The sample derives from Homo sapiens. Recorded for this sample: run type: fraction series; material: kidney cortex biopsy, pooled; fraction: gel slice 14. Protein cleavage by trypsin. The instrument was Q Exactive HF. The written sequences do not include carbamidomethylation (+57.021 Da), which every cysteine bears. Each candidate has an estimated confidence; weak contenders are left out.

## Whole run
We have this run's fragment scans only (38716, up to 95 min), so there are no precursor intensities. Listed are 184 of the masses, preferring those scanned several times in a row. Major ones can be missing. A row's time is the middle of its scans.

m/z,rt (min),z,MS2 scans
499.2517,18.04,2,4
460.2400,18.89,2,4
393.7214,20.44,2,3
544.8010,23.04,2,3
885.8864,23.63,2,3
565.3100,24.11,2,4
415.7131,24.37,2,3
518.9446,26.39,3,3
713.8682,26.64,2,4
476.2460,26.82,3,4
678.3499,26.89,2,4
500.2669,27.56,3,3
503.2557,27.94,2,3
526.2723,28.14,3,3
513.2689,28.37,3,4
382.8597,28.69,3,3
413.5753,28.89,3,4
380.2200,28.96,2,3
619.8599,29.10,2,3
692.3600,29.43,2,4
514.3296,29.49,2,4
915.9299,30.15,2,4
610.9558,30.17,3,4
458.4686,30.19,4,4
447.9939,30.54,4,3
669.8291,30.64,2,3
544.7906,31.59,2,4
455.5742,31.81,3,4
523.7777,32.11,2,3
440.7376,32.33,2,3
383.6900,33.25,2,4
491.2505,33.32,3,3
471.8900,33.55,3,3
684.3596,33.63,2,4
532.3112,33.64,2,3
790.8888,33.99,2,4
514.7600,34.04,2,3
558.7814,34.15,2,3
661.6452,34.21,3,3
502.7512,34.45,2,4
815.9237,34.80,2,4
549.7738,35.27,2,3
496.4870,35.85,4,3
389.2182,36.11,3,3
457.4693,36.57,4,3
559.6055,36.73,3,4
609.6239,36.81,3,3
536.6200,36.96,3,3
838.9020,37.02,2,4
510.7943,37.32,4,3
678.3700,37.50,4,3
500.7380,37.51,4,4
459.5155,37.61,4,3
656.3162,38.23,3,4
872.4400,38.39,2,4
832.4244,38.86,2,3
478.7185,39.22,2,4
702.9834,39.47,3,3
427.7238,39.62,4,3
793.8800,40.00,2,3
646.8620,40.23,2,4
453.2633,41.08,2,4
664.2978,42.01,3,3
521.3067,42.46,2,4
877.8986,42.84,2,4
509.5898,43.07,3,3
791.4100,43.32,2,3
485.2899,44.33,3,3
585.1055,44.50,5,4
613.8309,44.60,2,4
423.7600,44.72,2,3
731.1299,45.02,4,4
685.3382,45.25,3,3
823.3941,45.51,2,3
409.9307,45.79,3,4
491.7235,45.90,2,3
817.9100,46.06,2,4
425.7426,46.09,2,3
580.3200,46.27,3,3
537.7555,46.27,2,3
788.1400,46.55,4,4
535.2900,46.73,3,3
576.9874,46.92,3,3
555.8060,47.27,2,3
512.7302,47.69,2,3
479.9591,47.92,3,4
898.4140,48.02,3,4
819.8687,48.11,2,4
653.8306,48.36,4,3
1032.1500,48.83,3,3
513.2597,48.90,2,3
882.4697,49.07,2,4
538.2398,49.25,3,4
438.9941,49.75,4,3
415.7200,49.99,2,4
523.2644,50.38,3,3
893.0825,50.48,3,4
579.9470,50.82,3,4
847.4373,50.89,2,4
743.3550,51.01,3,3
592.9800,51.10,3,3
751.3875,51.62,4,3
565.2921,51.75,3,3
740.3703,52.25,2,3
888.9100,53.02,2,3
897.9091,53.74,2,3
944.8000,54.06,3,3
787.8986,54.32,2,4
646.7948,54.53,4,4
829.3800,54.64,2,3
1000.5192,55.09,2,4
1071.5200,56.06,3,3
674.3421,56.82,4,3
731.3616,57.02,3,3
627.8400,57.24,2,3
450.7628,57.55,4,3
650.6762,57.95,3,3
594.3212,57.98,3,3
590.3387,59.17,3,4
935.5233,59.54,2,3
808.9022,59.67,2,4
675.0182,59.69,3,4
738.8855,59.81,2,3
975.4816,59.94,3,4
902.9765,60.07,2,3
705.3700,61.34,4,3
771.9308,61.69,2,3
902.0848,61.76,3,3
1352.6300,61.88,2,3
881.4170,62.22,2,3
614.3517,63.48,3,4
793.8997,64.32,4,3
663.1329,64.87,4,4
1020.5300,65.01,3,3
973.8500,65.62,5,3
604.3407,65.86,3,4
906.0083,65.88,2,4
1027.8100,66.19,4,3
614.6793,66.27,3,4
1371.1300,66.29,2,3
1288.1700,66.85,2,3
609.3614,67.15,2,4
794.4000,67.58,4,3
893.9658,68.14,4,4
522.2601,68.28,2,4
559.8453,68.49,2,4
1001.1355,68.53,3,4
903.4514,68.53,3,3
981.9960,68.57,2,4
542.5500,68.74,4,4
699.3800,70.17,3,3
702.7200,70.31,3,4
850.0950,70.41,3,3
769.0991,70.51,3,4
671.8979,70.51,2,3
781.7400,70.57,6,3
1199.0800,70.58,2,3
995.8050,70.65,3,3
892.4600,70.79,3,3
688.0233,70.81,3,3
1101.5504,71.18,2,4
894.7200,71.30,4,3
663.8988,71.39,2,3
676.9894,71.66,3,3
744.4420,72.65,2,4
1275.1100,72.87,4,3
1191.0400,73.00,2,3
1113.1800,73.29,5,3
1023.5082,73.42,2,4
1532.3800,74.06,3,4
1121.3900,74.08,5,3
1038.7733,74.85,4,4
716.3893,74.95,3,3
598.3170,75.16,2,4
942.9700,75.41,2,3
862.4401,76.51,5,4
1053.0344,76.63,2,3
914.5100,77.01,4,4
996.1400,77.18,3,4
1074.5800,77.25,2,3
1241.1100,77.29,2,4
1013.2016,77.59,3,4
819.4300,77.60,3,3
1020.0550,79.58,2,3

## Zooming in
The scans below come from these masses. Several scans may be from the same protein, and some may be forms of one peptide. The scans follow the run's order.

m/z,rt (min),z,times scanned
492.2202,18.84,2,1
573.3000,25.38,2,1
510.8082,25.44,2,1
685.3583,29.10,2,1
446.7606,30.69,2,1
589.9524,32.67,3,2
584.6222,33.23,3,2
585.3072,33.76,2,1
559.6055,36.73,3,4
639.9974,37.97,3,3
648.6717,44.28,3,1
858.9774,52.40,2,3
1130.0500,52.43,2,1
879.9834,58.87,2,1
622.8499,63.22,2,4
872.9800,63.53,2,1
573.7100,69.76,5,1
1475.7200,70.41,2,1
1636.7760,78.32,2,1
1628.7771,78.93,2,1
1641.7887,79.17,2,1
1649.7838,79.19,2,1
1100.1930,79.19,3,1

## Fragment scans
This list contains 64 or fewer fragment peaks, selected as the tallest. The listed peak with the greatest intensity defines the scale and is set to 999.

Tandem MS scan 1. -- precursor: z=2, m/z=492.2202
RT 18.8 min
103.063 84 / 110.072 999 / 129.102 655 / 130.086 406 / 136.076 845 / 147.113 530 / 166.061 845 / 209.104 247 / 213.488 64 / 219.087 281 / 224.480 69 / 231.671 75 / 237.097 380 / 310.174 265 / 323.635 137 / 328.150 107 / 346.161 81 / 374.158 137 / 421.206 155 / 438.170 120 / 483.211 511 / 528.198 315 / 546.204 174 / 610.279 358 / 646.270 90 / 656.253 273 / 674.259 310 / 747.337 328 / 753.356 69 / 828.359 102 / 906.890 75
Peptide matches:
#1 [Formyl]-HAHGDQYK | 0.90
Source protein: Isocitrate dehydrogenase [NADP], mitochondrial (IDH2, P48735)
Fragment ions: 147.113 = y1, 310.174 = y2, 610.279 = y5, 747.337 = y6, 166.061 = b1, 237.097 = b2, 374.158 = b3, 546.204 = b5, 674.259 = b6, 129.102 = y1-H2O, 130.086 = y1-NH3, 421.206 = y3-NH3, 219.087 = b2-H2O, 656.253 = b6-H2O, 209.104 = a2, 346.161 = a3, 646.270 = a6, 483.211 = p-H2O++, 438.170 = internal-HGDQ, 110.072 = immonium H, 136.076 = immonium Y

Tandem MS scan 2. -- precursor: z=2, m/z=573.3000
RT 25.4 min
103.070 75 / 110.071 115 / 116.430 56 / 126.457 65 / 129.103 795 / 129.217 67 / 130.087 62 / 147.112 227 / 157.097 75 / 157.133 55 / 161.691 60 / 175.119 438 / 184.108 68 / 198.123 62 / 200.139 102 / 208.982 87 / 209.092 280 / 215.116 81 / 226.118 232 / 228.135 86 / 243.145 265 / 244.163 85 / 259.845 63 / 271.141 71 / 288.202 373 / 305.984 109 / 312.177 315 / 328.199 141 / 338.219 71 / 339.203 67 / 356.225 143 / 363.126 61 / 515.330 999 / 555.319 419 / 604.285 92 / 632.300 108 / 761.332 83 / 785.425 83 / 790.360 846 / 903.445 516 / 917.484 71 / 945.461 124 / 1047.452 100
Peptide matches:
#1 NKIWYEHR | 0.90
Source protein: Isocitrate dehydrogenase [NADP], mitochondrial (IDH2, P48735)
Fragment ions: 175.119 = y1, 312.177 = y2, 604.285 = y4, 790.360 = y5, 903.445 = y6, 243.145 = b2, 356.225 = b3, 226.118 = b2-NH3, 338.219 = b3-H2O, 339.203 = b3-NH3, 110.071 = immonium H

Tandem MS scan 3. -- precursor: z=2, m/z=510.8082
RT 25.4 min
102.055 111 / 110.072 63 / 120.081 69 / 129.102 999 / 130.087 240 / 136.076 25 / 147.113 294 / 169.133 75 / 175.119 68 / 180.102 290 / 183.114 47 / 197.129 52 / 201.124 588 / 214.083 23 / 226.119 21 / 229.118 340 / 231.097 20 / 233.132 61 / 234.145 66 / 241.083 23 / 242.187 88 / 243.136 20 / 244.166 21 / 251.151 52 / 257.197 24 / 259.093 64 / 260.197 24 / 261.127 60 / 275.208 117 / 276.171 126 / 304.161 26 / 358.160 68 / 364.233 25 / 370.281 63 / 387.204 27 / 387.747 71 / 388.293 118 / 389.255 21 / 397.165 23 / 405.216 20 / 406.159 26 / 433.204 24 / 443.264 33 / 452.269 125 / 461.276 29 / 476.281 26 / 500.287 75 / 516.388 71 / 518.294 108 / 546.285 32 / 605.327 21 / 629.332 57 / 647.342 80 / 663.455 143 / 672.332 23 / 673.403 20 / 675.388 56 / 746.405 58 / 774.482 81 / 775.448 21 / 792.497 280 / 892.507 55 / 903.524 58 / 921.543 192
Peptide matches:
#1 VEEFKLKK | 0.99
Source protein: Isocitrate dehydrogenase [NADP], mitochondrial (IDH2, P48735)
Fragment ions: 147.113 = y1, 275.208 = y2, 388.293 = y3, 516.388 = y4, 663.455 = y5, 792.497 = y6, 921.543 = y7, 461.276 = y7++, 229.118 = b2, 358.160 = b3, 746.405 = b6, 129.102 = y1-H2O, 130.087 = y1-NH3, 257.197 = y2-H2O, 370.281 = y3-H2O, 774.482 = y6-H2O, 387.747 = y6-H2O++, 903.524 = y7-H2O, 452.269 = y7-H2O++, 201.124 = a2, 231.097 = internal-EE-CO, 241.083 = internal-EE-H2O, 242.187 = internal-KL, 259.093 = internal-EE, 276.171 = internal-FK, 387.204 = internal-EFK-H2O, 389.255 = internal-FKL, 405.216 = internal-EFK, 406.159 = internal-EEF, 518.294 = internal-EFKL, 102.055 = immonium E, 120.081 = immonium F

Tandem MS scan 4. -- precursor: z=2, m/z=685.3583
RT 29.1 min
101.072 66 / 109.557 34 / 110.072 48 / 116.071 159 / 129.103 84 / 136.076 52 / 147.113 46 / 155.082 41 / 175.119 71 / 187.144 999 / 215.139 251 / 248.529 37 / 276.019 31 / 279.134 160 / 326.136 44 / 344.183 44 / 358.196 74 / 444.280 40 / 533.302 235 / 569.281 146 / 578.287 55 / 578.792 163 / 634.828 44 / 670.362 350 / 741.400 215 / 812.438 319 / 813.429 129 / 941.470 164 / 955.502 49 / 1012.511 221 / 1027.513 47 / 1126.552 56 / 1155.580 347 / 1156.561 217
Peptide matches:
#1 TIE[Methyl]AEAAHGTVTR | 0.90
Source protein: Isocitrate dehydrogenase [NADP], mitochondrial (IDH2, P48735)
Fragment ions: 175.119 = y1, 533.302 = y5, 670.362 = y6, 741.400 = y7, 812.438 = y8, 941.470 = y9, 1012.511 = y10, 1155.580 = y11, 578.287 = y11++, 634.828 = y12++, 215.139 = b2, 358.196 = b3, 569.281 = y11-H2O++, 187.144 = a2, 110.072 = immonium H

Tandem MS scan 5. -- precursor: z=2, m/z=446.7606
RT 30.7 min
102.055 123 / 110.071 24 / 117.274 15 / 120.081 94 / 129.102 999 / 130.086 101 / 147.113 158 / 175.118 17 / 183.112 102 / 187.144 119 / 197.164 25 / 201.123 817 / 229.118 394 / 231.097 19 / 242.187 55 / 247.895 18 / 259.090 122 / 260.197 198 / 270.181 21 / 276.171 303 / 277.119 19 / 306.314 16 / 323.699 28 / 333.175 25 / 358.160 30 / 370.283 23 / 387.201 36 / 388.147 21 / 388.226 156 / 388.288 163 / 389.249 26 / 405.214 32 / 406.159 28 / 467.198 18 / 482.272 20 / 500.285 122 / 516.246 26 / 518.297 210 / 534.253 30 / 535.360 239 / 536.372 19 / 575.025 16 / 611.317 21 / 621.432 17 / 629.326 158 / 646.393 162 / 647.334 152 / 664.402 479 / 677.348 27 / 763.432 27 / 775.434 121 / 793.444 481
Compared with scan 3, this peptide measures about 128.10 Da lighter. Recurring here: that scan's b2, b3 and y1. Shifted by that mass: that scan's y3 to 260.197 (y2 here), y4 to 388.288 (y3 here), y5 to 535.360 (y4 here), y6 to 664.402 (y5 here), y7 to 793.444 (y6 here).
Peptide matches:
#1 VEEFKLK | 0.99
Source protein: Isocitrate dehydrogenase [NADP], mitochondrial (IDH2, P48735) (or a close relative)
Fragment ions: 147.113 = y1, 260.197 = y2, 388.288 = y3, 535.360 = y4, 664.402 = y5, 793.444 = y6, 229.118 = b2, 358.160 = b3, 129.102 = y1-H2O, 130.086 = y1-NH3, 242.187 = y2-H2O, 370.283 = y3-H2O, 646.393 = y5-H2O, 323.699 = y5-H2O++, 775.434 = y6-H2O, 201.123 = a2, 231.097 = internal-EE-CO, 259.090 = internal-EE, 276.171 = internal-FK, 277.119 = internal-EF, 387.201 = internal-EFK-H2O, 405.214 = internal-EFK, 406.159 = internal-EEF, 518.297 = internal-EFKL, 534.253 = internal-EEFK, 102.055 = immonium E, 120.081 = immonium F

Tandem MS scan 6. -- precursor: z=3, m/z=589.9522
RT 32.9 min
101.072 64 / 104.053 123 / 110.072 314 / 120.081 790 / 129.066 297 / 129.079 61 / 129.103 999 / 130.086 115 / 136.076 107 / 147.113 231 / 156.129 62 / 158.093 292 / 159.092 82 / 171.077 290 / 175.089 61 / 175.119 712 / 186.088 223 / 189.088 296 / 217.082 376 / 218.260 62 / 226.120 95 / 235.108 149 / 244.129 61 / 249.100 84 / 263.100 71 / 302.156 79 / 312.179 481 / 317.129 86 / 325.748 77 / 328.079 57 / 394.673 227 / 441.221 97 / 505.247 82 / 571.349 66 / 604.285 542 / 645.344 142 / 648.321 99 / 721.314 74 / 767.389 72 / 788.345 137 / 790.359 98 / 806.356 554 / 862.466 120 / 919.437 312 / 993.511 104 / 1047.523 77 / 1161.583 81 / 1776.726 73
Against scan 2, this peptide measures about 622.25 Da heavier. Shared peaks include scan 2's y1, y2 and y4.
Peptide matches:
#1 TDFDKNKIW[Oxidation]YEHR | 0.75
Source protein: Isocitrate dehydrogenase [NADP], mitochondrial (IDH2, P48735), if the peptide is right
Fragment ions: 175.119 = y1, 312.179 = y2, 441.221 = y3, 604.285 = y4, 806.356 = y5, 919.437 = y6, 1047.523 = y7, 1161.583 = y8, 645.344 = y9++, 217.082 = b2, 721.314 = b6, 158.093 = y1-NH3, 788.345 = y5-H2O, 394.673 = y5-H2O++, 767.389 = y11-H2O++, 189.088 = a2, 244.129 = internal-DK, 110.072 = immonium H, 120.081 = immonium F, 136.076 = immonium Y, 159.092 = immonium W

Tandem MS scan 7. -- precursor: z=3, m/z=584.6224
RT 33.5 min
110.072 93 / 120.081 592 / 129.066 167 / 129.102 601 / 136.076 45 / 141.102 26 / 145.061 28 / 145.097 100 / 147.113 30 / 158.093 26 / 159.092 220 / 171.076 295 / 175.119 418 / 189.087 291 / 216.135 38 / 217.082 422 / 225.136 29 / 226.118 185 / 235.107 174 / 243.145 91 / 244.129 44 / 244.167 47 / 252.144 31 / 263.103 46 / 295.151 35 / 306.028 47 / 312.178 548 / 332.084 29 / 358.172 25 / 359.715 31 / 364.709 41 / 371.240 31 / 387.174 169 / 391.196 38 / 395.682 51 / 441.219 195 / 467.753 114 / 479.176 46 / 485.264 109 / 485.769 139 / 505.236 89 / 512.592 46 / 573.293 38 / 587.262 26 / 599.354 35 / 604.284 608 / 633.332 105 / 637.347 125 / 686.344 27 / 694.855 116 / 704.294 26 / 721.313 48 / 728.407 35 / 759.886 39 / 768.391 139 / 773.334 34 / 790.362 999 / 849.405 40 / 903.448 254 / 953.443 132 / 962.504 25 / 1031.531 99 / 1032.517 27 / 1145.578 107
Against scan 2, this peptide measures about 606.26 Da heavier. Recurring here: that scan's y1, y2, y4, y5 and y6. Shifted by that mass: scan 2's b2 to 849.405 (b7 here), b3 to 962.504 (b8 here).
Peptide matches:
#1 TDFDKNKIWYEHR | 0.99
Source protein: Isocitrate dehydrogenase [NADP], mitochondrial (IDH2, P48735)
Fragment ions: 175.119 = y1, 312.178 = y2, 441.219 = y3, 604.284 = y4, 790.362 = y5, 395.682 = y5++, 903.448 = y6, 1031.531 = y7, 1145.578 = y8, 573.293 = y8++, 637.347 = y9++, 694.855 = y10++, 768.391 = y11++, 512.592 = y11+++, 217.082 = b2, 479.176 = b4, 721.313 = b6, 849.405 = b7, 962.504 = b8, 158.093 = y1-NH3, 295.151 = y2-NH3, 587.262 = y4-NH3, 773.334 = y5-NH3, 387.174 = y5-NH3++, 686.344 = y10-NH3++, 759.886 = y11-NH3++, 704.294 = b6-NH3, 189.087 = a2, 216.135 = internal-DK-CO, 235.107 = internal-DF-CO, 243.145 = internal-KN, 244.129 = internal-DK, 263.103 = internal-DF, 358.172 = internal-DKN, 371.240 = internal-KNK, 391.196 = internal-FDK, 505.236 = internal-FDKN, 110.072 = immonium H, 120.081 = immonium F, 136.076 = immonium Y, 159.092 = immonium W

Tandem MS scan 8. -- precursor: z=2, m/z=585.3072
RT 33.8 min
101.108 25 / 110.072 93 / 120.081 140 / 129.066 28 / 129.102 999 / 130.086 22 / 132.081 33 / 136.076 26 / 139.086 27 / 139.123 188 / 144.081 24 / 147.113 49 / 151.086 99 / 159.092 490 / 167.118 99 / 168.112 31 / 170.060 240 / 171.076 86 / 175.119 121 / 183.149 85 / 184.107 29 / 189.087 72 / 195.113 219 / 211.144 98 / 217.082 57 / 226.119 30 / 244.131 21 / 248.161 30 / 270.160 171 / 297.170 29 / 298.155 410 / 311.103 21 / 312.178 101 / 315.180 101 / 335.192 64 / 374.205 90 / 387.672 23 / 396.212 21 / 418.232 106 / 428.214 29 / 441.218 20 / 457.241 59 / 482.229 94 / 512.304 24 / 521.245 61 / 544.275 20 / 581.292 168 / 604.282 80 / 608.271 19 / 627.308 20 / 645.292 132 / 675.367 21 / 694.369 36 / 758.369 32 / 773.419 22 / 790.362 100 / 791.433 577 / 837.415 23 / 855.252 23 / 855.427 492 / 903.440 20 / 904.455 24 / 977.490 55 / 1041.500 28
Peptide matches:
#1 KWPLYM[Oxidation]STK | 0.99
Source protein: Isocitrate dehydrogenase [NADP], mitochondrial (IDH2, P48735)
Fragment ions: 147.113 = y1, 248.161 = y2, 335.192 = y3, 482.229 = y4, 645.292 = y5, 758.369 = y6, 855.427 = y7, 428.214 = y7++, 1041.500 = y8, 315.180 = b2, 129.102 = y1-H2O, 130.086 = y1-NH3, 418.232 = y4-CH4SO, 581.292 = y5-CH4SO, 791.433 = y7-CH4SO, 837.415 = y7-H2O, 297.170 = b2-H2O, 298.155 = b2-NH3, 904.455 = b7-H2O, 101.108 = a1, 374.205 = internal-PLY, 521.245 = internal-PLYM[Oxidation], 608.271 = internal-PLYM[Oxidation]S, 136.076 = immonium Y, 159.092 = immonium W
Probable co-eluting peptide: TDFDKNKIWYEHR (3+), giving 175.119 = y1, 217.082 = b2, 312.178 = y2, 441.218 = y3, 604.282 = y4, 790.362 = y5, 903.440 = y6

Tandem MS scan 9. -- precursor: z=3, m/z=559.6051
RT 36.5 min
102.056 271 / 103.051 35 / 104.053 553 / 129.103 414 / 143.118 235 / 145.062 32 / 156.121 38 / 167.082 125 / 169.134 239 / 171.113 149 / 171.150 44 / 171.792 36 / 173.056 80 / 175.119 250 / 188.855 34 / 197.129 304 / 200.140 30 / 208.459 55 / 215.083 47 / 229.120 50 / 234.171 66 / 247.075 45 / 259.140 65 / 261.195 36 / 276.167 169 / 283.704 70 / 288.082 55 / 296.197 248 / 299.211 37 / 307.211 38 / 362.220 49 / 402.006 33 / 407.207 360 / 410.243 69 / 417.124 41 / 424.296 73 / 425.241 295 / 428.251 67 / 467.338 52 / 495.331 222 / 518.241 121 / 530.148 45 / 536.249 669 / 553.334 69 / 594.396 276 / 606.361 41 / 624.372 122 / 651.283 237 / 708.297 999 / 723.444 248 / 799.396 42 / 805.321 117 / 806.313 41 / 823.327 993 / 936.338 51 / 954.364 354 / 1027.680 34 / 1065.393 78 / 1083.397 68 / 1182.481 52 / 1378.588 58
Peptide matches:
#1 VAKPVVEMDGDEMTR | 0.99
Source protein: Isocitrate dehydrogenase [NADP], mitochondrial (IDH2, P48735)
Fragment ions: 175.119 = y1, 276.167 = y2, 407.207 = y3, 536.249 = y4, 651.283 = y5, 708.297 = y6, 823.327 = y7, 954.364 = y8, 1083.397 = y9, 1182.481 = y10, 1378.588 = y12, 171.113 = b2, 299.211 = b3, 495.331 = b5, 594.396 = b6, 723.444 = b7, 362.220 = b7++, 259.140 = y2-NH3, 518.241 = y4-H2O, 805.321 = y7-H2O, 806.313 = y7-NH3, 1065.393 = y9-H2O, 143.118 = a2, 467.338 = a5, 145.062 = internal-DG-CO, 169.134 = internal-PV-CO, 173.056 = internal-DG, 197.129 = internal-PV, 200.140 = internal-AK, 229.120 = internal-VE, 247.075 = internal-MD, 288.082 = internal-DGD, 296.197 = internal-PVV, 417.124 = internal-DGDE, 425.241 = internal-PVVE, 102.056 = immonium E, 104.053 = immonium M

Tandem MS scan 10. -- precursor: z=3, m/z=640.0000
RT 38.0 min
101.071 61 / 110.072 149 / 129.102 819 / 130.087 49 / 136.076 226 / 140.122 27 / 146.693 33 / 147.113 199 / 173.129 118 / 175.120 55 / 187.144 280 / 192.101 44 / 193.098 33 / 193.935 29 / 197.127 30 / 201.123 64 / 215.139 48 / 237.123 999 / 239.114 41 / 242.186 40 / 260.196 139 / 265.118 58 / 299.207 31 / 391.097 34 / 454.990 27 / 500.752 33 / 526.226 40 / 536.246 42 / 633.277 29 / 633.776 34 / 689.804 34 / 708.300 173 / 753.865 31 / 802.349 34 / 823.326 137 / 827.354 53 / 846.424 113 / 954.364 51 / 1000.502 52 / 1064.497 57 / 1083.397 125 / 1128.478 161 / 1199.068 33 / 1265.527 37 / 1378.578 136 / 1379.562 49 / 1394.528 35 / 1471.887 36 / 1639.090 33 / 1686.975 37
Compared with scan 9, the neutral mass is about 241.18 Da heavier. The peaks in common include scan 9's y1, y4, y6, y7, y8, y9 and y12.
Peptide matches:
#1 IKVAKPVVEMDGDEMTR | 0.99
Source protein: Isocitrate dehydrogenase [NADP], mitochondrial (IDH2, P48735)
Fragment ions: 175.120 = y1, 536.246 = y4, 708.300 = y6, 823.326 = y7, 954.364 = y8, 1083.397 = y9, 1378.578 = y12, 689.804 = y12++, 753.865 = y13++, 242.186 = b2, 633.277 = y5-H2O

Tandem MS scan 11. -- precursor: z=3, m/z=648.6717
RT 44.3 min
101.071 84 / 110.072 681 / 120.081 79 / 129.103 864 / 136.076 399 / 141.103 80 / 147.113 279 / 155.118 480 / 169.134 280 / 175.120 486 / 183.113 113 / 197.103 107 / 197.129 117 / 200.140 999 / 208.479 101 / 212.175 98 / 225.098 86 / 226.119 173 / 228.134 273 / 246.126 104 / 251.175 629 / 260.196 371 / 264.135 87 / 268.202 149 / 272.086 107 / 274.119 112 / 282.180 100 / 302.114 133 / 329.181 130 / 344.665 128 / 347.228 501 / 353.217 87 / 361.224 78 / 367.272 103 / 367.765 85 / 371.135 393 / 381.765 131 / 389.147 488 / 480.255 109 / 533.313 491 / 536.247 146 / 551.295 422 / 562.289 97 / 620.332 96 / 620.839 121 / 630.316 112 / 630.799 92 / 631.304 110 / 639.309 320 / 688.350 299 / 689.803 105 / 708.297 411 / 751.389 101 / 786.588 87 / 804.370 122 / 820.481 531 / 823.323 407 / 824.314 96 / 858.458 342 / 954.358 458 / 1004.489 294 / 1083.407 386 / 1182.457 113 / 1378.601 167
Compared with scan 10, the neutral mass is about 26.02 Da heavier. The peaks in common include that scan's y1, y4, y6, y7, y8, y9, y12 and y12++. Shifted by that mass: scan 10's b2 to 268.202.
Peptide matches:
#1 [Delta:H(2)C(2)]-IKVAKPVVEMDGDEMTR | 0.85
Source protein: Isocitrate dehydrogenase [NADP], mitochondrial (IDH2, P48735)
Fragment ions: 175.120 = y1, 536.247 = y4, 708.297 = y6, 823.323 = y7, 954.358 = y8, 1083.407 = y9, 1378.601 = y12, 689.803 = y12++, 268.202 = b2, 367.272 = b3, 381.765 = b7++, 251.175 = b2-NH3

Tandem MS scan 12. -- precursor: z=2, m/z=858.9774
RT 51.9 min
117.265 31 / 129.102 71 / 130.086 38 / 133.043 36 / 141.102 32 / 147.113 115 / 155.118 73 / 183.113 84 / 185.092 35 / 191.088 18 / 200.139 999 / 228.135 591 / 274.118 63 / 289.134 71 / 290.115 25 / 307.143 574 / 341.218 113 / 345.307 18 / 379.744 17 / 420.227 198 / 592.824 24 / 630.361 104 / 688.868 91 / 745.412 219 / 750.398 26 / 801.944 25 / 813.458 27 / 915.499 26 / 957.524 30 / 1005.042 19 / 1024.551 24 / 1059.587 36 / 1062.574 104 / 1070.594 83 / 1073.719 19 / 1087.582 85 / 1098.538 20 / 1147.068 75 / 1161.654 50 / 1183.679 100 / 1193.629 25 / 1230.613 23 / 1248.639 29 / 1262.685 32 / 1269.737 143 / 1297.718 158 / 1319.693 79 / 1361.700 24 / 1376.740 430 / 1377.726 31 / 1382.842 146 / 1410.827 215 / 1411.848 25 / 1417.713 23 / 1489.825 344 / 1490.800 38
Peptide matches:
#1 NILGGTVFREPIICK | 0.99
Source protein: Isocitrate dehydrogenase [NADP], mitochondrial (IDH2, P48735)
Fragment ions: 147.113 = y1, 307.143 = y2, 420.227 = y3, 630.361 = y5, 915.499 = y7, 1062.574 = y8, 1161.654 = y9, 1262.685 = y10, 1319.693 = y11, 1376.740 = y12, 688.868 = y12++, 1489.825 = y13, 745.412 = y13++, 801.944 = y14++, 228.135 = b2, 341.218 = b3, 1087.582 = b10, 592.824 = b11++, 1297.718 = b12, 1410.827 = b13, 129.102 = y1-H2O, 130.086 = y1-NH3, 289.134 = y2-H2O, 290.115 = y2-NH3, 200.139 = a2, 1059.587 = a10, 1269.737 = a12, 133.043 = immonium C(cam)

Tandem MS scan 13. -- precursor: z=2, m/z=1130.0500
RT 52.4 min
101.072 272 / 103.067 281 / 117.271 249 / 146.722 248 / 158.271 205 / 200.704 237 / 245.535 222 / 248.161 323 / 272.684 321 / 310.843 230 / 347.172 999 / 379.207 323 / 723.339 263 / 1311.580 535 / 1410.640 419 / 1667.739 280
Peptide matches:
#1 FAQMLEKVCVETVESGAMTK at M+1 | 0.90
Source protein: Isocitrate dehydrogenase [NADP], mitochondrial (IDH2, P48735)
Fragment ions: 248.161 = y2, 379.207 = y3, 723.339 = y7, 1311.580 = y12, 1410.640 = y13, 347.172 = b3, 101.072 = immonium Q

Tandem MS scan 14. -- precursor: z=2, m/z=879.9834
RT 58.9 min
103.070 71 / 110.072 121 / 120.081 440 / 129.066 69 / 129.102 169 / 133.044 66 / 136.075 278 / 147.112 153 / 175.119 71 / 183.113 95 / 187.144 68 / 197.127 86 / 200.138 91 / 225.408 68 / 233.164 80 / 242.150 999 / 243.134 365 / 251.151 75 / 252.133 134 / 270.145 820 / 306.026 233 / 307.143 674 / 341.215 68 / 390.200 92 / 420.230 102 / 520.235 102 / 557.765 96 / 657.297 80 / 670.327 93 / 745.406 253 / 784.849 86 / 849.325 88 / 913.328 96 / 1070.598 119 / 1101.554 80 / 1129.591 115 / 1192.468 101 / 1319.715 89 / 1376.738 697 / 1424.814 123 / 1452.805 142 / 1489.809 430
Against scan 12, this peptide measures about 42.01 Da heavier. Recurring here: scan 12's y1, y2, y3, y11, y12, y13 and y13++. Shifted by that mass: that scan's b2 to 270.145, b10 to 1129.591.
Peptide matches:
#1 [Acetyl]-NILGGTVFREPIICK | 0.65
Source protein: Isocitrate dehydrogenase [NADP], mitochondrial (IDH2, P48735), if the peptide is right
Fragment ions: 147.112 = y1, 307.143 = y2, 420.230 = y3, 1319.715 = y11, 1376.738 = y12, 1489.809 = y13, 745.406 = y13++, 270.145 = b2, 1129.591 = b10, 1452.805 = b13, 129.102 = y1-H2O, 252.133 = b2-H2O, 129.066 = a1, 242.150 = a2, 1424.814 = a13, 341.215 = internal-ILGG, 120.081 = immonium F, 133.044 = immonium C(cam)

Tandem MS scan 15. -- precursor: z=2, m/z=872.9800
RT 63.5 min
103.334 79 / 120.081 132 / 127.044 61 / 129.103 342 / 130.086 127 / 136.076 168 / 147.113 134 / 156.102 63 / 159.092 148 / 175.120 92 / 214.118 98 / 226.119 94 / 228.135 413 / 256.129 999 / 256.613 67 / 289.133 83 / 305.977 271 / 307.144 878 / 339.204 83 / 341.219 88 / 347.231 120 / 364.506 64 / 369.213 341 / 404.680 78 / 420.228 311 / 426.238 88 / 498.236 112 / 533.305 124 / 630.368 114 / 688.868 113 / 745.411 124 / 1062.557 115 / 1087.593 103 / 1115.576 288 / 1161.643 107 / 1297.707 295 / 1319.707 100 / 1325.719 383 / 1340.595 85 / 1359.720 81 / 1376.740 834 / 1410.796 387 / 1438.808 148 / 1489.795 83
Against scan 12, this peptide measures about 28.01 Da heavier. Recurring here: scan 12's y5, y8, y9, y11, y12, y12++, y13 and y13++. Moved by the same mass: that scan's b3 to 369.213, b10 to 1115.576, b12 to 1325.719, b13 to 1438.808.
Peptide matches:
#1 [Formyl]-NILGGTVFREPIICK | 0.90
Source protein: Isocitrate dehydrogenase [NADP], mitochondrial (IDH2, P48735)
Fragment ions: 147.113 = y1, 307.144 = y2, 420.228 = y3, 533.305 = y4, 630.368 = y5, 1062.557 = y8, 1161.643 = y9, 1319.707 = y11, 1376.740 = y12, 688.868 = y12++, 1489.795 = y13, 745.411 = y13++, 256.129 = b2, 369.213 = b3, 426.238 = b4, 1115.576 = b10, 1325.719 = b12, 1438.808 = b13, 129.103 = y1-H2O, 130.086 = y1-NH3, 289.133 = y2-H2O, 1359.720 = y12-NH3, 228.135 = a2, 341.219 = a3, 1087.593 = a10, 120.081 = immonium F

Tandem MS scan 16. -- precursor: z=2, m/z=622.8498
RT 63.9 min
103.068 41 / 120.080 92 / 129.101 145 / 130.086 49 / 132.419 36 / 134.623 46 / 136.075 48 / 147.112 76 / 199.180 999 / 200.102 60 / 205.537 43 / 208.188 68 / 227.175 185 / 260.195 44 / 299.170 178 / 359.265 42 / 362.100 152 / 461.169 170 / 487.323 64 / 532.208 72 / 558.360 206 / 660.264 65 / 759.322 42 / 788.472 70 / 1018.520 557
Peptide matches:
#1 LIDDMVAQVLK | 0.99
Source protein: Isocitrate dehydrogenase [NADP], mitochondrial (IDH2, P48735)
Fragment ions: 147.112 = y1, 260.195 = y2, 359.265 = y3, 487.323 = y4, 558.360 = y5, 788.472 = y7, 1018.520 = y9, 227.175 = b2, 129.101 = y1-H2O, 130.086 = y1-NH3, 199.180 = a2, 200.102 = internal-AQ, 299.170 = internal-VAQ, 362.100 = internal-DDM, 461.169 = internal-DDMV

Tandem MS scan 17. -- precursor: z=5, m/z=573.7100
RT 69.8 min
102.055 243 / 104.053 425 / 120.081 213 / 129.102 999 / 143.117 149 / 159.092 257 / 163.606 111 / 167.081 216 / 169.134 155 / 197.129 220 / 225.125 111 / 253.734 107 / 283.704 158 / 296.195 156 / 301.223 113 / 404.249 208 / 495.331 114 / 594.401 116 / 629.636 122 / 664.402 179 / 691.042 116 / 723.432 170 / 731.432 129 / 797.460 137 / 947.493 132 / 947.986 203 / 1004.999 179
Peptide matches:
#1 VAKPVVEMDGDEMTRIIWQFIKEK at M+2 | 0.90
Source protein: Isocitrate dehydrogenase [NADP], mitochondrial (IDH2, P48735)
Fragment ions: 404.249 = y3, 664.402 = y5, 731.432 = y11++, 947.493 = y15++, 1004.999 = y16++, 495.331 = b5, 594.401 = b6, 723.432 = b7, 129.102 = y1-H2O, 143.117 = a2, 169.134 = internal-PV-CO, 197.129 = internal-PV, 296.195 = internal-PVV, 102.055 = immonium E, 104.053 = immonium M, 120.081 = immonium F, 159.092 = immonium W

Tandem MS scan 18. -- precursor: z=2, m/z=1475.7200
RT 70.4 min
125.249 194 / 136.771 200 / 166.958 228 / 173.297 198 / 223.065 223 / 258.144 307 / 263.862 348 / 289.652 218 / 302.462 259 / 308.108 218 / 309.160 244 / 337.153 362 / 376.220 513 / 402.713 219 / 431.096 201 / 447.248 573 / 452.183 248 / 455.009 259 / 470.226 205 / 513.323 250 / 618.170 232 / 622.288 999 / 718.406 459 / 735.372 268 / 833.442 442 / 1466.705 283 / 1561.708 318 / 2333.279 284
Peptide matches:
#1 [Delta:H(2)C(2)]-YFDLGLPNRDQTDDQVTIDSALATQK | 0.40
Source protein: Isocitrate dehydrogenase [NADP], mitochondrial (IDH2, P48735), if the peptide is right
Fragment ions: 376.220 = y3, 447.248 = y4, 718.406 = y7, 833.442 = y8, 337.153 = b2, 452.183 = b3, 622.288 = b5, 735.372 = b6, 1561.708 = b13, 258.144 = y2-NH3, 309.160 = a2, 1466.705 = p-H2O++

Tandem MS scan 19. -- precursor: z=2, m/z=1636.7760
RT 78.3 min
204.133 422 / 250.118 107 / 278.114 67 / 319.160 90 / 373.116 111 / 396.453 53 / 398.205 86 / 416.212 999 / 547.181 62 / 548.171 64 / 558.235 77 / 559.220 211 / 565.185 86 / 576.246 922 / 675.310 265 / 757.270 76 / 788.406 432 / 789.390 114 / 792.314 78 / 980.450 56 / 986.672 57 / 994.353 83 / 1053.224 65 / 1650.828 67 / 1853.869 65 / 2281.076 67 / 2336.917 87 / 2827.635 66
Peptide matches:
#1 NYDGDVQSDILAQGFGSLGLM[Oxidation]TSVLVCPDGK | 0.90
Source protein: Isocitrate dehydrogenase [NADP], mitochondrial (IDH2, P48735)
Fragment ions: 204.133 = y2, 319.160 = y3, 416.212 = y4, 576.246 = y5, 675.310 = y6, 278.114 = b2, 565.185 = b5, 792.314 = b7, 398.205 = y4-H2O, 558.235 = y5-H2O, 559.220 = y5-NH3, 547.181 = b5-H2O, 250.118 = a2, 373.116 = internal-CPD

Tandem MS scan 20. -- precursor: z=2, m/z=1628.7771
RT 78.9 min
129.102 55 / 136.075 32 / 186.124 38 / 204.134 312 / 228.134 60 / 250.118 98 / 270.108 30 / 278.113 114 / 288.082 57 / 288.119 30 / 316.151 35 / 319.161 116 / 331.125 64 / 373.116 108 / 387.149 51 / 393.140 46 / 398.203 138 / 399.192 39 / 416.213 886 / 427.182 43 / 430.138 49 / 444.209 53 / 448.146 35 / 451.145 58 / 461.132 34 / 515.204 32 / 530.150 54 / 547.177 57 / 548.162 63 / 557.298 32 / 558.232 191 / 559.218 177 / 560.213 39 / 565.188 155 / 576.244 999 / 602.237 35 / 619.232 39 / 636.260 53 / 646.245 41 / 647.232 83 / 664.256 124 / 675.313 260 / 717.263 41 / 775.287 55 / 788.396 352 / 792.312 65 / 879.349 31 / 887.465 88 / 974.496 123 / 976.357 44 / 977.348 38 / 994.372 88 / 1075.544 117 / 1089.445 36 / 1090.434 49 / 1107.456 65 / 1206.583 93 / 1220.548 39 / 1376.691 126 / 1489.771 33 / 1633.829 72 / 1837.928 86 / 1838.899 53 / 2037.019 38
Relative to scan 19, the neutral mass is about 16.00 Da lighter. Recurring here: scan 19's b2, b5, b7, y2, y3, y4, y5 and y6.
Peptide matches:
#1 NYDGDVQSDILAQGFGSLGLMTSVLVCPDGK | 0.99
Source protein: Isocitrate dehydrogenase [NADP], mitochondrial (IDH2, P48735)
Fragment ions: 204.134 = y2, 319.161 = y3, 416.213 = y4, 576.244 = y5, 675.313 = y6, 788.396 = y7, 887.465 = y8, 974.496 = y9, 1075.544 = y10, 1206.583 = y11, 1376.691 = y13, 1489.771 = y14, 1633.829 = y16, 1837.928 = y18, 2037.019 = y20, 278.113 = b2, 393.140 = b3, 565.188 = b5, 664.256 = b6, 792.312 = b7, 879.349 = b8, 994.372 = b9, 1107.456 = b10, 1220.548 = b11, 129.102 = y1-H2O, 186.124 = y2-H2O, 398.203 = y4-H2O, 558.232 = y5-H2O, 559.218 = y5-NH3, 547.177 = b5-H2O, 548.162 = b5-NH3, 646.245 = b6-H2O, 647.232 = b6-NH3, 775.287 = b7-NH3, 976.357 = b9-H2O, 977.348 = b9-NH3, 1089.445 = b10-H2O, 1090.434 = b10-NH3, 250.118 = a2, 636.260 = a6, 228.134 = internal-VQ, 270.108 = internal-PDG, 288.082 = internal-DGD, 316.151 = internal-SDI, 331.125 = internal-QSD, 373.116 = internal-CPD, 387.149 = internal-DGDV, 430.138 = internal-CPDG, 444.209 = internal-QSDI, 451.145 = internal-YDGD, 136.075 = immonium Y

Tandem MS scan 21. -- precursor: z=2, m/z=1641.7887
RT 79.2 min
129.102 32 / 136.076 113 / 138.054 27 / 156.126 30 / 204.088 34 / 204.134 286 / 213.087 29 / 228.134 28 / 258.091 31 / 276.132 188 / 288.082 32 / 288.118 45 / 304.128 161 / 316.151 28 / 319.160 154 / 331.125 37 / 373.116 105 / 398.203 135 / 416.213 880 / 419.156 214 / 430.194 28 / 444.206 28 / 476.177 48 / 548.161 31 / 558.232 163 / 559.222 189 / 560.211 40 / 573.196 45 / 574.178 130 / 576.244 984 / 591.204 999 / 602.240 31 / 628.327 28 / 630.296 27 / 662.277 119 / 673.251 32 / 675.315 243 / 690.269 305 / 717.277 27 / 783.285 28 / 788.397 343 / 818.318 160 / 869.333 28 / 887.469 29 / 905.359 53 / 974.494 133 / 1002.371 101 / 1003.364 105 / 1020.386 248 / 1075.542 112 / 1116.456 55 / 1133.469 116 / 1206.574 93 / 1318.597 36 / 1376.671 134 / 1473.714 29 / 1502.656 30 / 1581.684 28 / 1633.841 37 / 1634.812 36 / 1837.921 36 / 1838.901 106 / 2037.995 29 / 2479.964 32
Relative to scan 20, the neutral mass is about 26.02 Da heavier. Shared peaks include scan 20's y7, y8, y9, y10, y11, y13, y16 and y18. Moved by the same mass: that scan's b2 to 304.128, b3 to 419.156, b5 to 591.204, b6 to 690.269, b7 to 818.318.
Peptide matches:
#1 [Delta:H(2)C(2)]-NYDGDVQSDILAQGFGSLGLMTSVLVCPDGK | 0.90
Source protein: Isocitrate dehydrogenase [NADP], mitochondrial (IDH2, P48735)
Fragment ions: 204.134 = y2, 319.160 = y3, 416.213 = y4, 576.244 = y5, 675.315 = y6, 788.397 = y7, 887.469 = y8, 974.494 = y9, 1075.542 = y10, 1206.574 = y11, 1376.671 = y13, 1633.841 = y16, 1837.921 = y18, 304.128 = b2, 419.156 = b3, 476.177 = b4, 591.204 = b5, 690.269 = b6, 818.318 = b7, 905.359 = b8, 1020.386 = b9, 1133.469 = b10, 1502.656 = b14, 129.102 = y1-H2O, 398.203 = y4-H2O, 558.232 = y5-H2O, 559.222 = y5-NH3, 573.196 = b5-H2O, 574.178 = b5-NH3, 673.251 = b6-NH3, 1002.371 = b9-H2O, 1003.364 = b9-NH3, 1116.456 = b10-NH3, 276.132 = a2, 662.277 = a6, 213.087 = internal-PD, 228.134 = internal-VQ, 258.091 = internal-CP, 288.082 = internal-DGD, 316.151 = internal-SDI, 331.125 = internal-QSD, 373.116 = internal-CPD, 430.194 = internal-DVQS, 444.206 = internal-QSDI, 136.076 = immonium Y

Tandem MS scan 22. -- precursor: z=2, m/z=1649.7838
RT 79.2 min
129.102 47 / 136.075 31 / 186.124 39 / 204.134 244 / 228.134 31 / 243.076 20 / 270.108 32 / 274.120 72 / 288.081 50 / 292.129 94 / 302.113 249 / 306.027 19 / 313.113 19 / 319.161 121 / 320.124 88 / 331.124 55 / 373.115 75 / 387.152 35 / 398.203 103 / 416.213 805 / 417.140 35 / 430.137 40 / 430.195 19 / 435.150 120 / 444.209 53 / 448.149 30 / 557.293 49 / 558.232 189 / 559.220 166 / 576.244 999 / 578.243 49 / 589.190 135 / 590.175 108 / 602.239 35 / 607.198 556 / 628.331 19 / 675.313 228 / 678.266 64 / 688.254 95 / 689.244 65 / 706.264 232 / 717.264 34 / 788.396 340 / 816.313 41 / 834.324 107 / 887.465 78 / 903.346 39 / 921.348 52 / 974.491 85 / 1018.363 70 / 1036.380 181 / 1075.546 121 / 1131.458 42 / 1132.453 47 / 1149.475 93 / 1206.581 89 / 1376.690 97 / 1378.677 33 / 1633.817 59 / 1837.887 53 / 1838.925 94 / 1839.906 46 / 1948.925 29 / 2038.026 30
Relative to scan 20, the neutral mass is about 42.01 Da heavier. Shared peaks include scan 20's y6, y7, y8, y9, y10, y11, y13 and y16. Shifted by that mass: scan 20's b2 to 320.124, b3 to 435.150, b5 to 607.198, b6 to 706.264, b7 to 834.324.
Peptide matches:
#1 [Acetyl]-NYDGDVQSDILAQGFGSLGLMTSVLVCPDGK | 0.85
Source protein: Isocitrate dehydrogenase [NADP], mitochondrial (IDH2, P48735)
Fragment ions: 204.134 = y2, 319.161 = y3, 416.213 = y4, 576.244 = y5, 675.313 = y6, 788.396 = y7, 887.465 = y8, 974.491 = y9, 1075.546 = y10, 1206.581 = y11, 1376.690 = y13, 1633.817 = y16, 320.124 = b2, 435.150 = b3, 607.198 = b5, 706.264 = b6, 834.324 = b7, 921.348 = b8, 1036.380 = b9, 1149.475 = b10, 129.102 = y1-H2O, 186.124 = y2-H2O, 398.203 = y4-H2O, 558.232 = y5-H2O, 559.220 = y5-NH3, 302.113 = b2-H2O, 417.140 = b3-H2O, 589.190 = b5-H2O, 590.175 = b5-NH3, 688.254 = b6-H2O, 689.244 = b6-NH3, 816.313 = b7-H2O, 903.346 = b8-H2O, 1131.458 = b10-H2O, 292.129 = a2, 228.134 = internal-VQ, 270.108 = internal-PDG, 288.081 = internal-DGD, 313.113 = internal-QSD-H2O, 331.124 = internal-QSD, 373.115 = internal-CPD, 387.152 = internal-DGDV, 430.137 = internal-CPDG, 430.195 = internal-DVQS, 444.209 = internal-QSDI, 136.075 = immonium Y, 1132.453 = b10-H2O iso1

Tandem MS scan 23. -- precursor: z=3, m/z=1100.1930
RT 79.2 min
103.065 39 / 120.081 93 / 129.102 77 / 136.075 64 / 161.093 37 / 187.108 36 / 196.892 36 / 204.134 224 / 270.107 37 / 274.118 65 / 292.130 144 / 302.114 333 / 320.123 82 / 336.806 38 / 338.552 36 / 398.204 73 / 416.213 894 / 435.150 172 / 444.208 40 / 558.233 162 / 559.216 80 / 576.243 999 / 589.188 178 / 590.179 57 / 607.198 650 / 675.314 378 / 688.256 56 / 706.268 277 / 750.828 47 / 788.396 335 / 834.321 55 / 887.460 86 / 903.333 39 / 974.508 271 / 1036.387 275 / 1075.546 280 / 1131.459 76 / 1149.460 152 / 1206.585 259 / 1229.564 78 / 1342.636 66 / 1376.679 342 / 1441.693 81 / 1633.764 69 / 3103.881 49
Same neutral mass as scan 22, at another charge and at about the same time. The peaks in common include scan 22's y5, y6, y7, y8, y9, y10, y11 and y13.
Peptide matches:
#1 [Acetyl]-NYDGDVQSDILAQGFGSLGLMTSVLVCPDGK | 0.90
Source protein: Isocitrate dehydrogenase [NADP], mitochondrial (IDH2, P48735)
Fragment ions: 204.134 = y2, 416.213 = y4, 576.243 = y5, 675.314 = y6, 788.396 = y7, 887.460 = y8, 974.508 = y9, 1075.546 = y10, 1206.585 = y11, 1376.679 = y13, 320.123 = b2, 435.150 = b3, 607.198 = b5, 706.268 = b6, 834.321 = b7, 1036.387 = b9, 1149.460 = b10, 129.102 = y1-H2O, 187.108 = y2-NH3, 398.204 = y4-H2O, 558.233 = y5-H2O, 559.216 = y5-NH3, 302.114 = b2-H2O, 589.188 = b5-H2O, 590.179 = b5-NH3, 688.256 = b6-H2O, 903.333 = b8-H2O, 1131.459 = b10-H2O, 292.130 = a2, 270.107 = internal-PDG, 444.208 = internal-QSDI, 120.081 = immonium F, 136.075 = immonium Y

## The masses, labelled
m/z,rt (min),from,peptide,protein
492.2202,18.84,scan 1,[Formyl]-HAHGDQYK,IDH2
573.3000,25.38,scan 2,NKIWYEHR,IDH2
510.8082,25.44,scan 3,VEEFKLKK,IDH2
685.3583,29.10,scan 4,TIE[Methyl]AEAAHGTVTR,IDH2
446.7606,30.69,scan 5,VEEFKLK,IDH2 (or a close relative)
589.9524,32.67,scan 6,TDFDKNKIW[Oxidation]YEHR (uncertain),"IDH2, if the peptide is right"
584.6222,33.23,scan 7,TDFDKNKIWYEHR,IDH2
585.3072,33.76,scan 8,KWPLYM[Oxidation]STK,IDH2
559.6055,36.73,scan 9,VAKPVVEMDGDEMTR,IDH2
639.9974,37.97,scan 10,IKVAKPVVEMDGDEMTR,IDH2
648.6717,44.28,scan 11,[Delta:H(2)C(2)]-IKVAKPVVEMDGDEMTR,IDH2
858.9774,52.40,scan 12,NILGGTVFREPIICK,IDH2
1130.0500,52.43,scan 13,FAQMLEKVCVETVESGAMTK at M+1,IDH2
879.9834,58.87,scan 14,[Acetyl]-NILGGTVFREPIICK (uncertain),"IDH2, if the peptide is right"
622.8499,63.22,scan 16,LIDDMVAQVLK,IDH2
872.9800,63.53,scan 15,[Formyl]-NILGGTVFREPIICK,IDH2
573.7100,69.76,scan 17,VAKPVVEMDGDEMTRIIWQFIKEK at M+2,IDH2
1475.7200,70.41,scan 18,[Delta:H(2)C(2)]-YFDLGLPNRDQTDDQVTIDSALATQK (only a guess),"IDH2, if the peptide is right"
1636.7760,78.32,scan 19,NYDGDVQSDILAQGFGSLGLM[Oxidation]TSVLVCPDGK,IDH2
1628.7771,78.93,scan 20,NYDGDVQSDILAQGFGSLGLMTSVLVCPDGK,IDH2
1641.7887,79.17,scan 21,[Delta:H(2)C(2)]-NYDGDVQSDILAQGFGSLGLMTSVLVCPDGK,IDH2
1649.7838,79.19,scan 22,[Acetyl]-NYDGDVQSDILAQGFGSLGLMTSVLVCPDGK,IDH2
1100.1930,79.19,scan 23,[Acetyl]-NYDGDVQSDILAQGFGSLGLMTSVLVCPDGK,IDH2

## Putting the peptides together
- Scans 1, 2, 3, 4, 5, 7, 8, 9, 10, 11, 12, 13, 15, 16, 17, 19, 20, 21, 22 and 23: 14 peptides of Isocitrate dehydrogenase [NADP], mitochondrial (IDH2, P48735). These scans cover residues 44-69, 123-130, 141-155, 173-180, 243-251, 276-299, 310-353 and 394-413 of its 452 residues. 1 of the peptides could also come from a close relative. Scans 6, 14 and 18 may belong here too.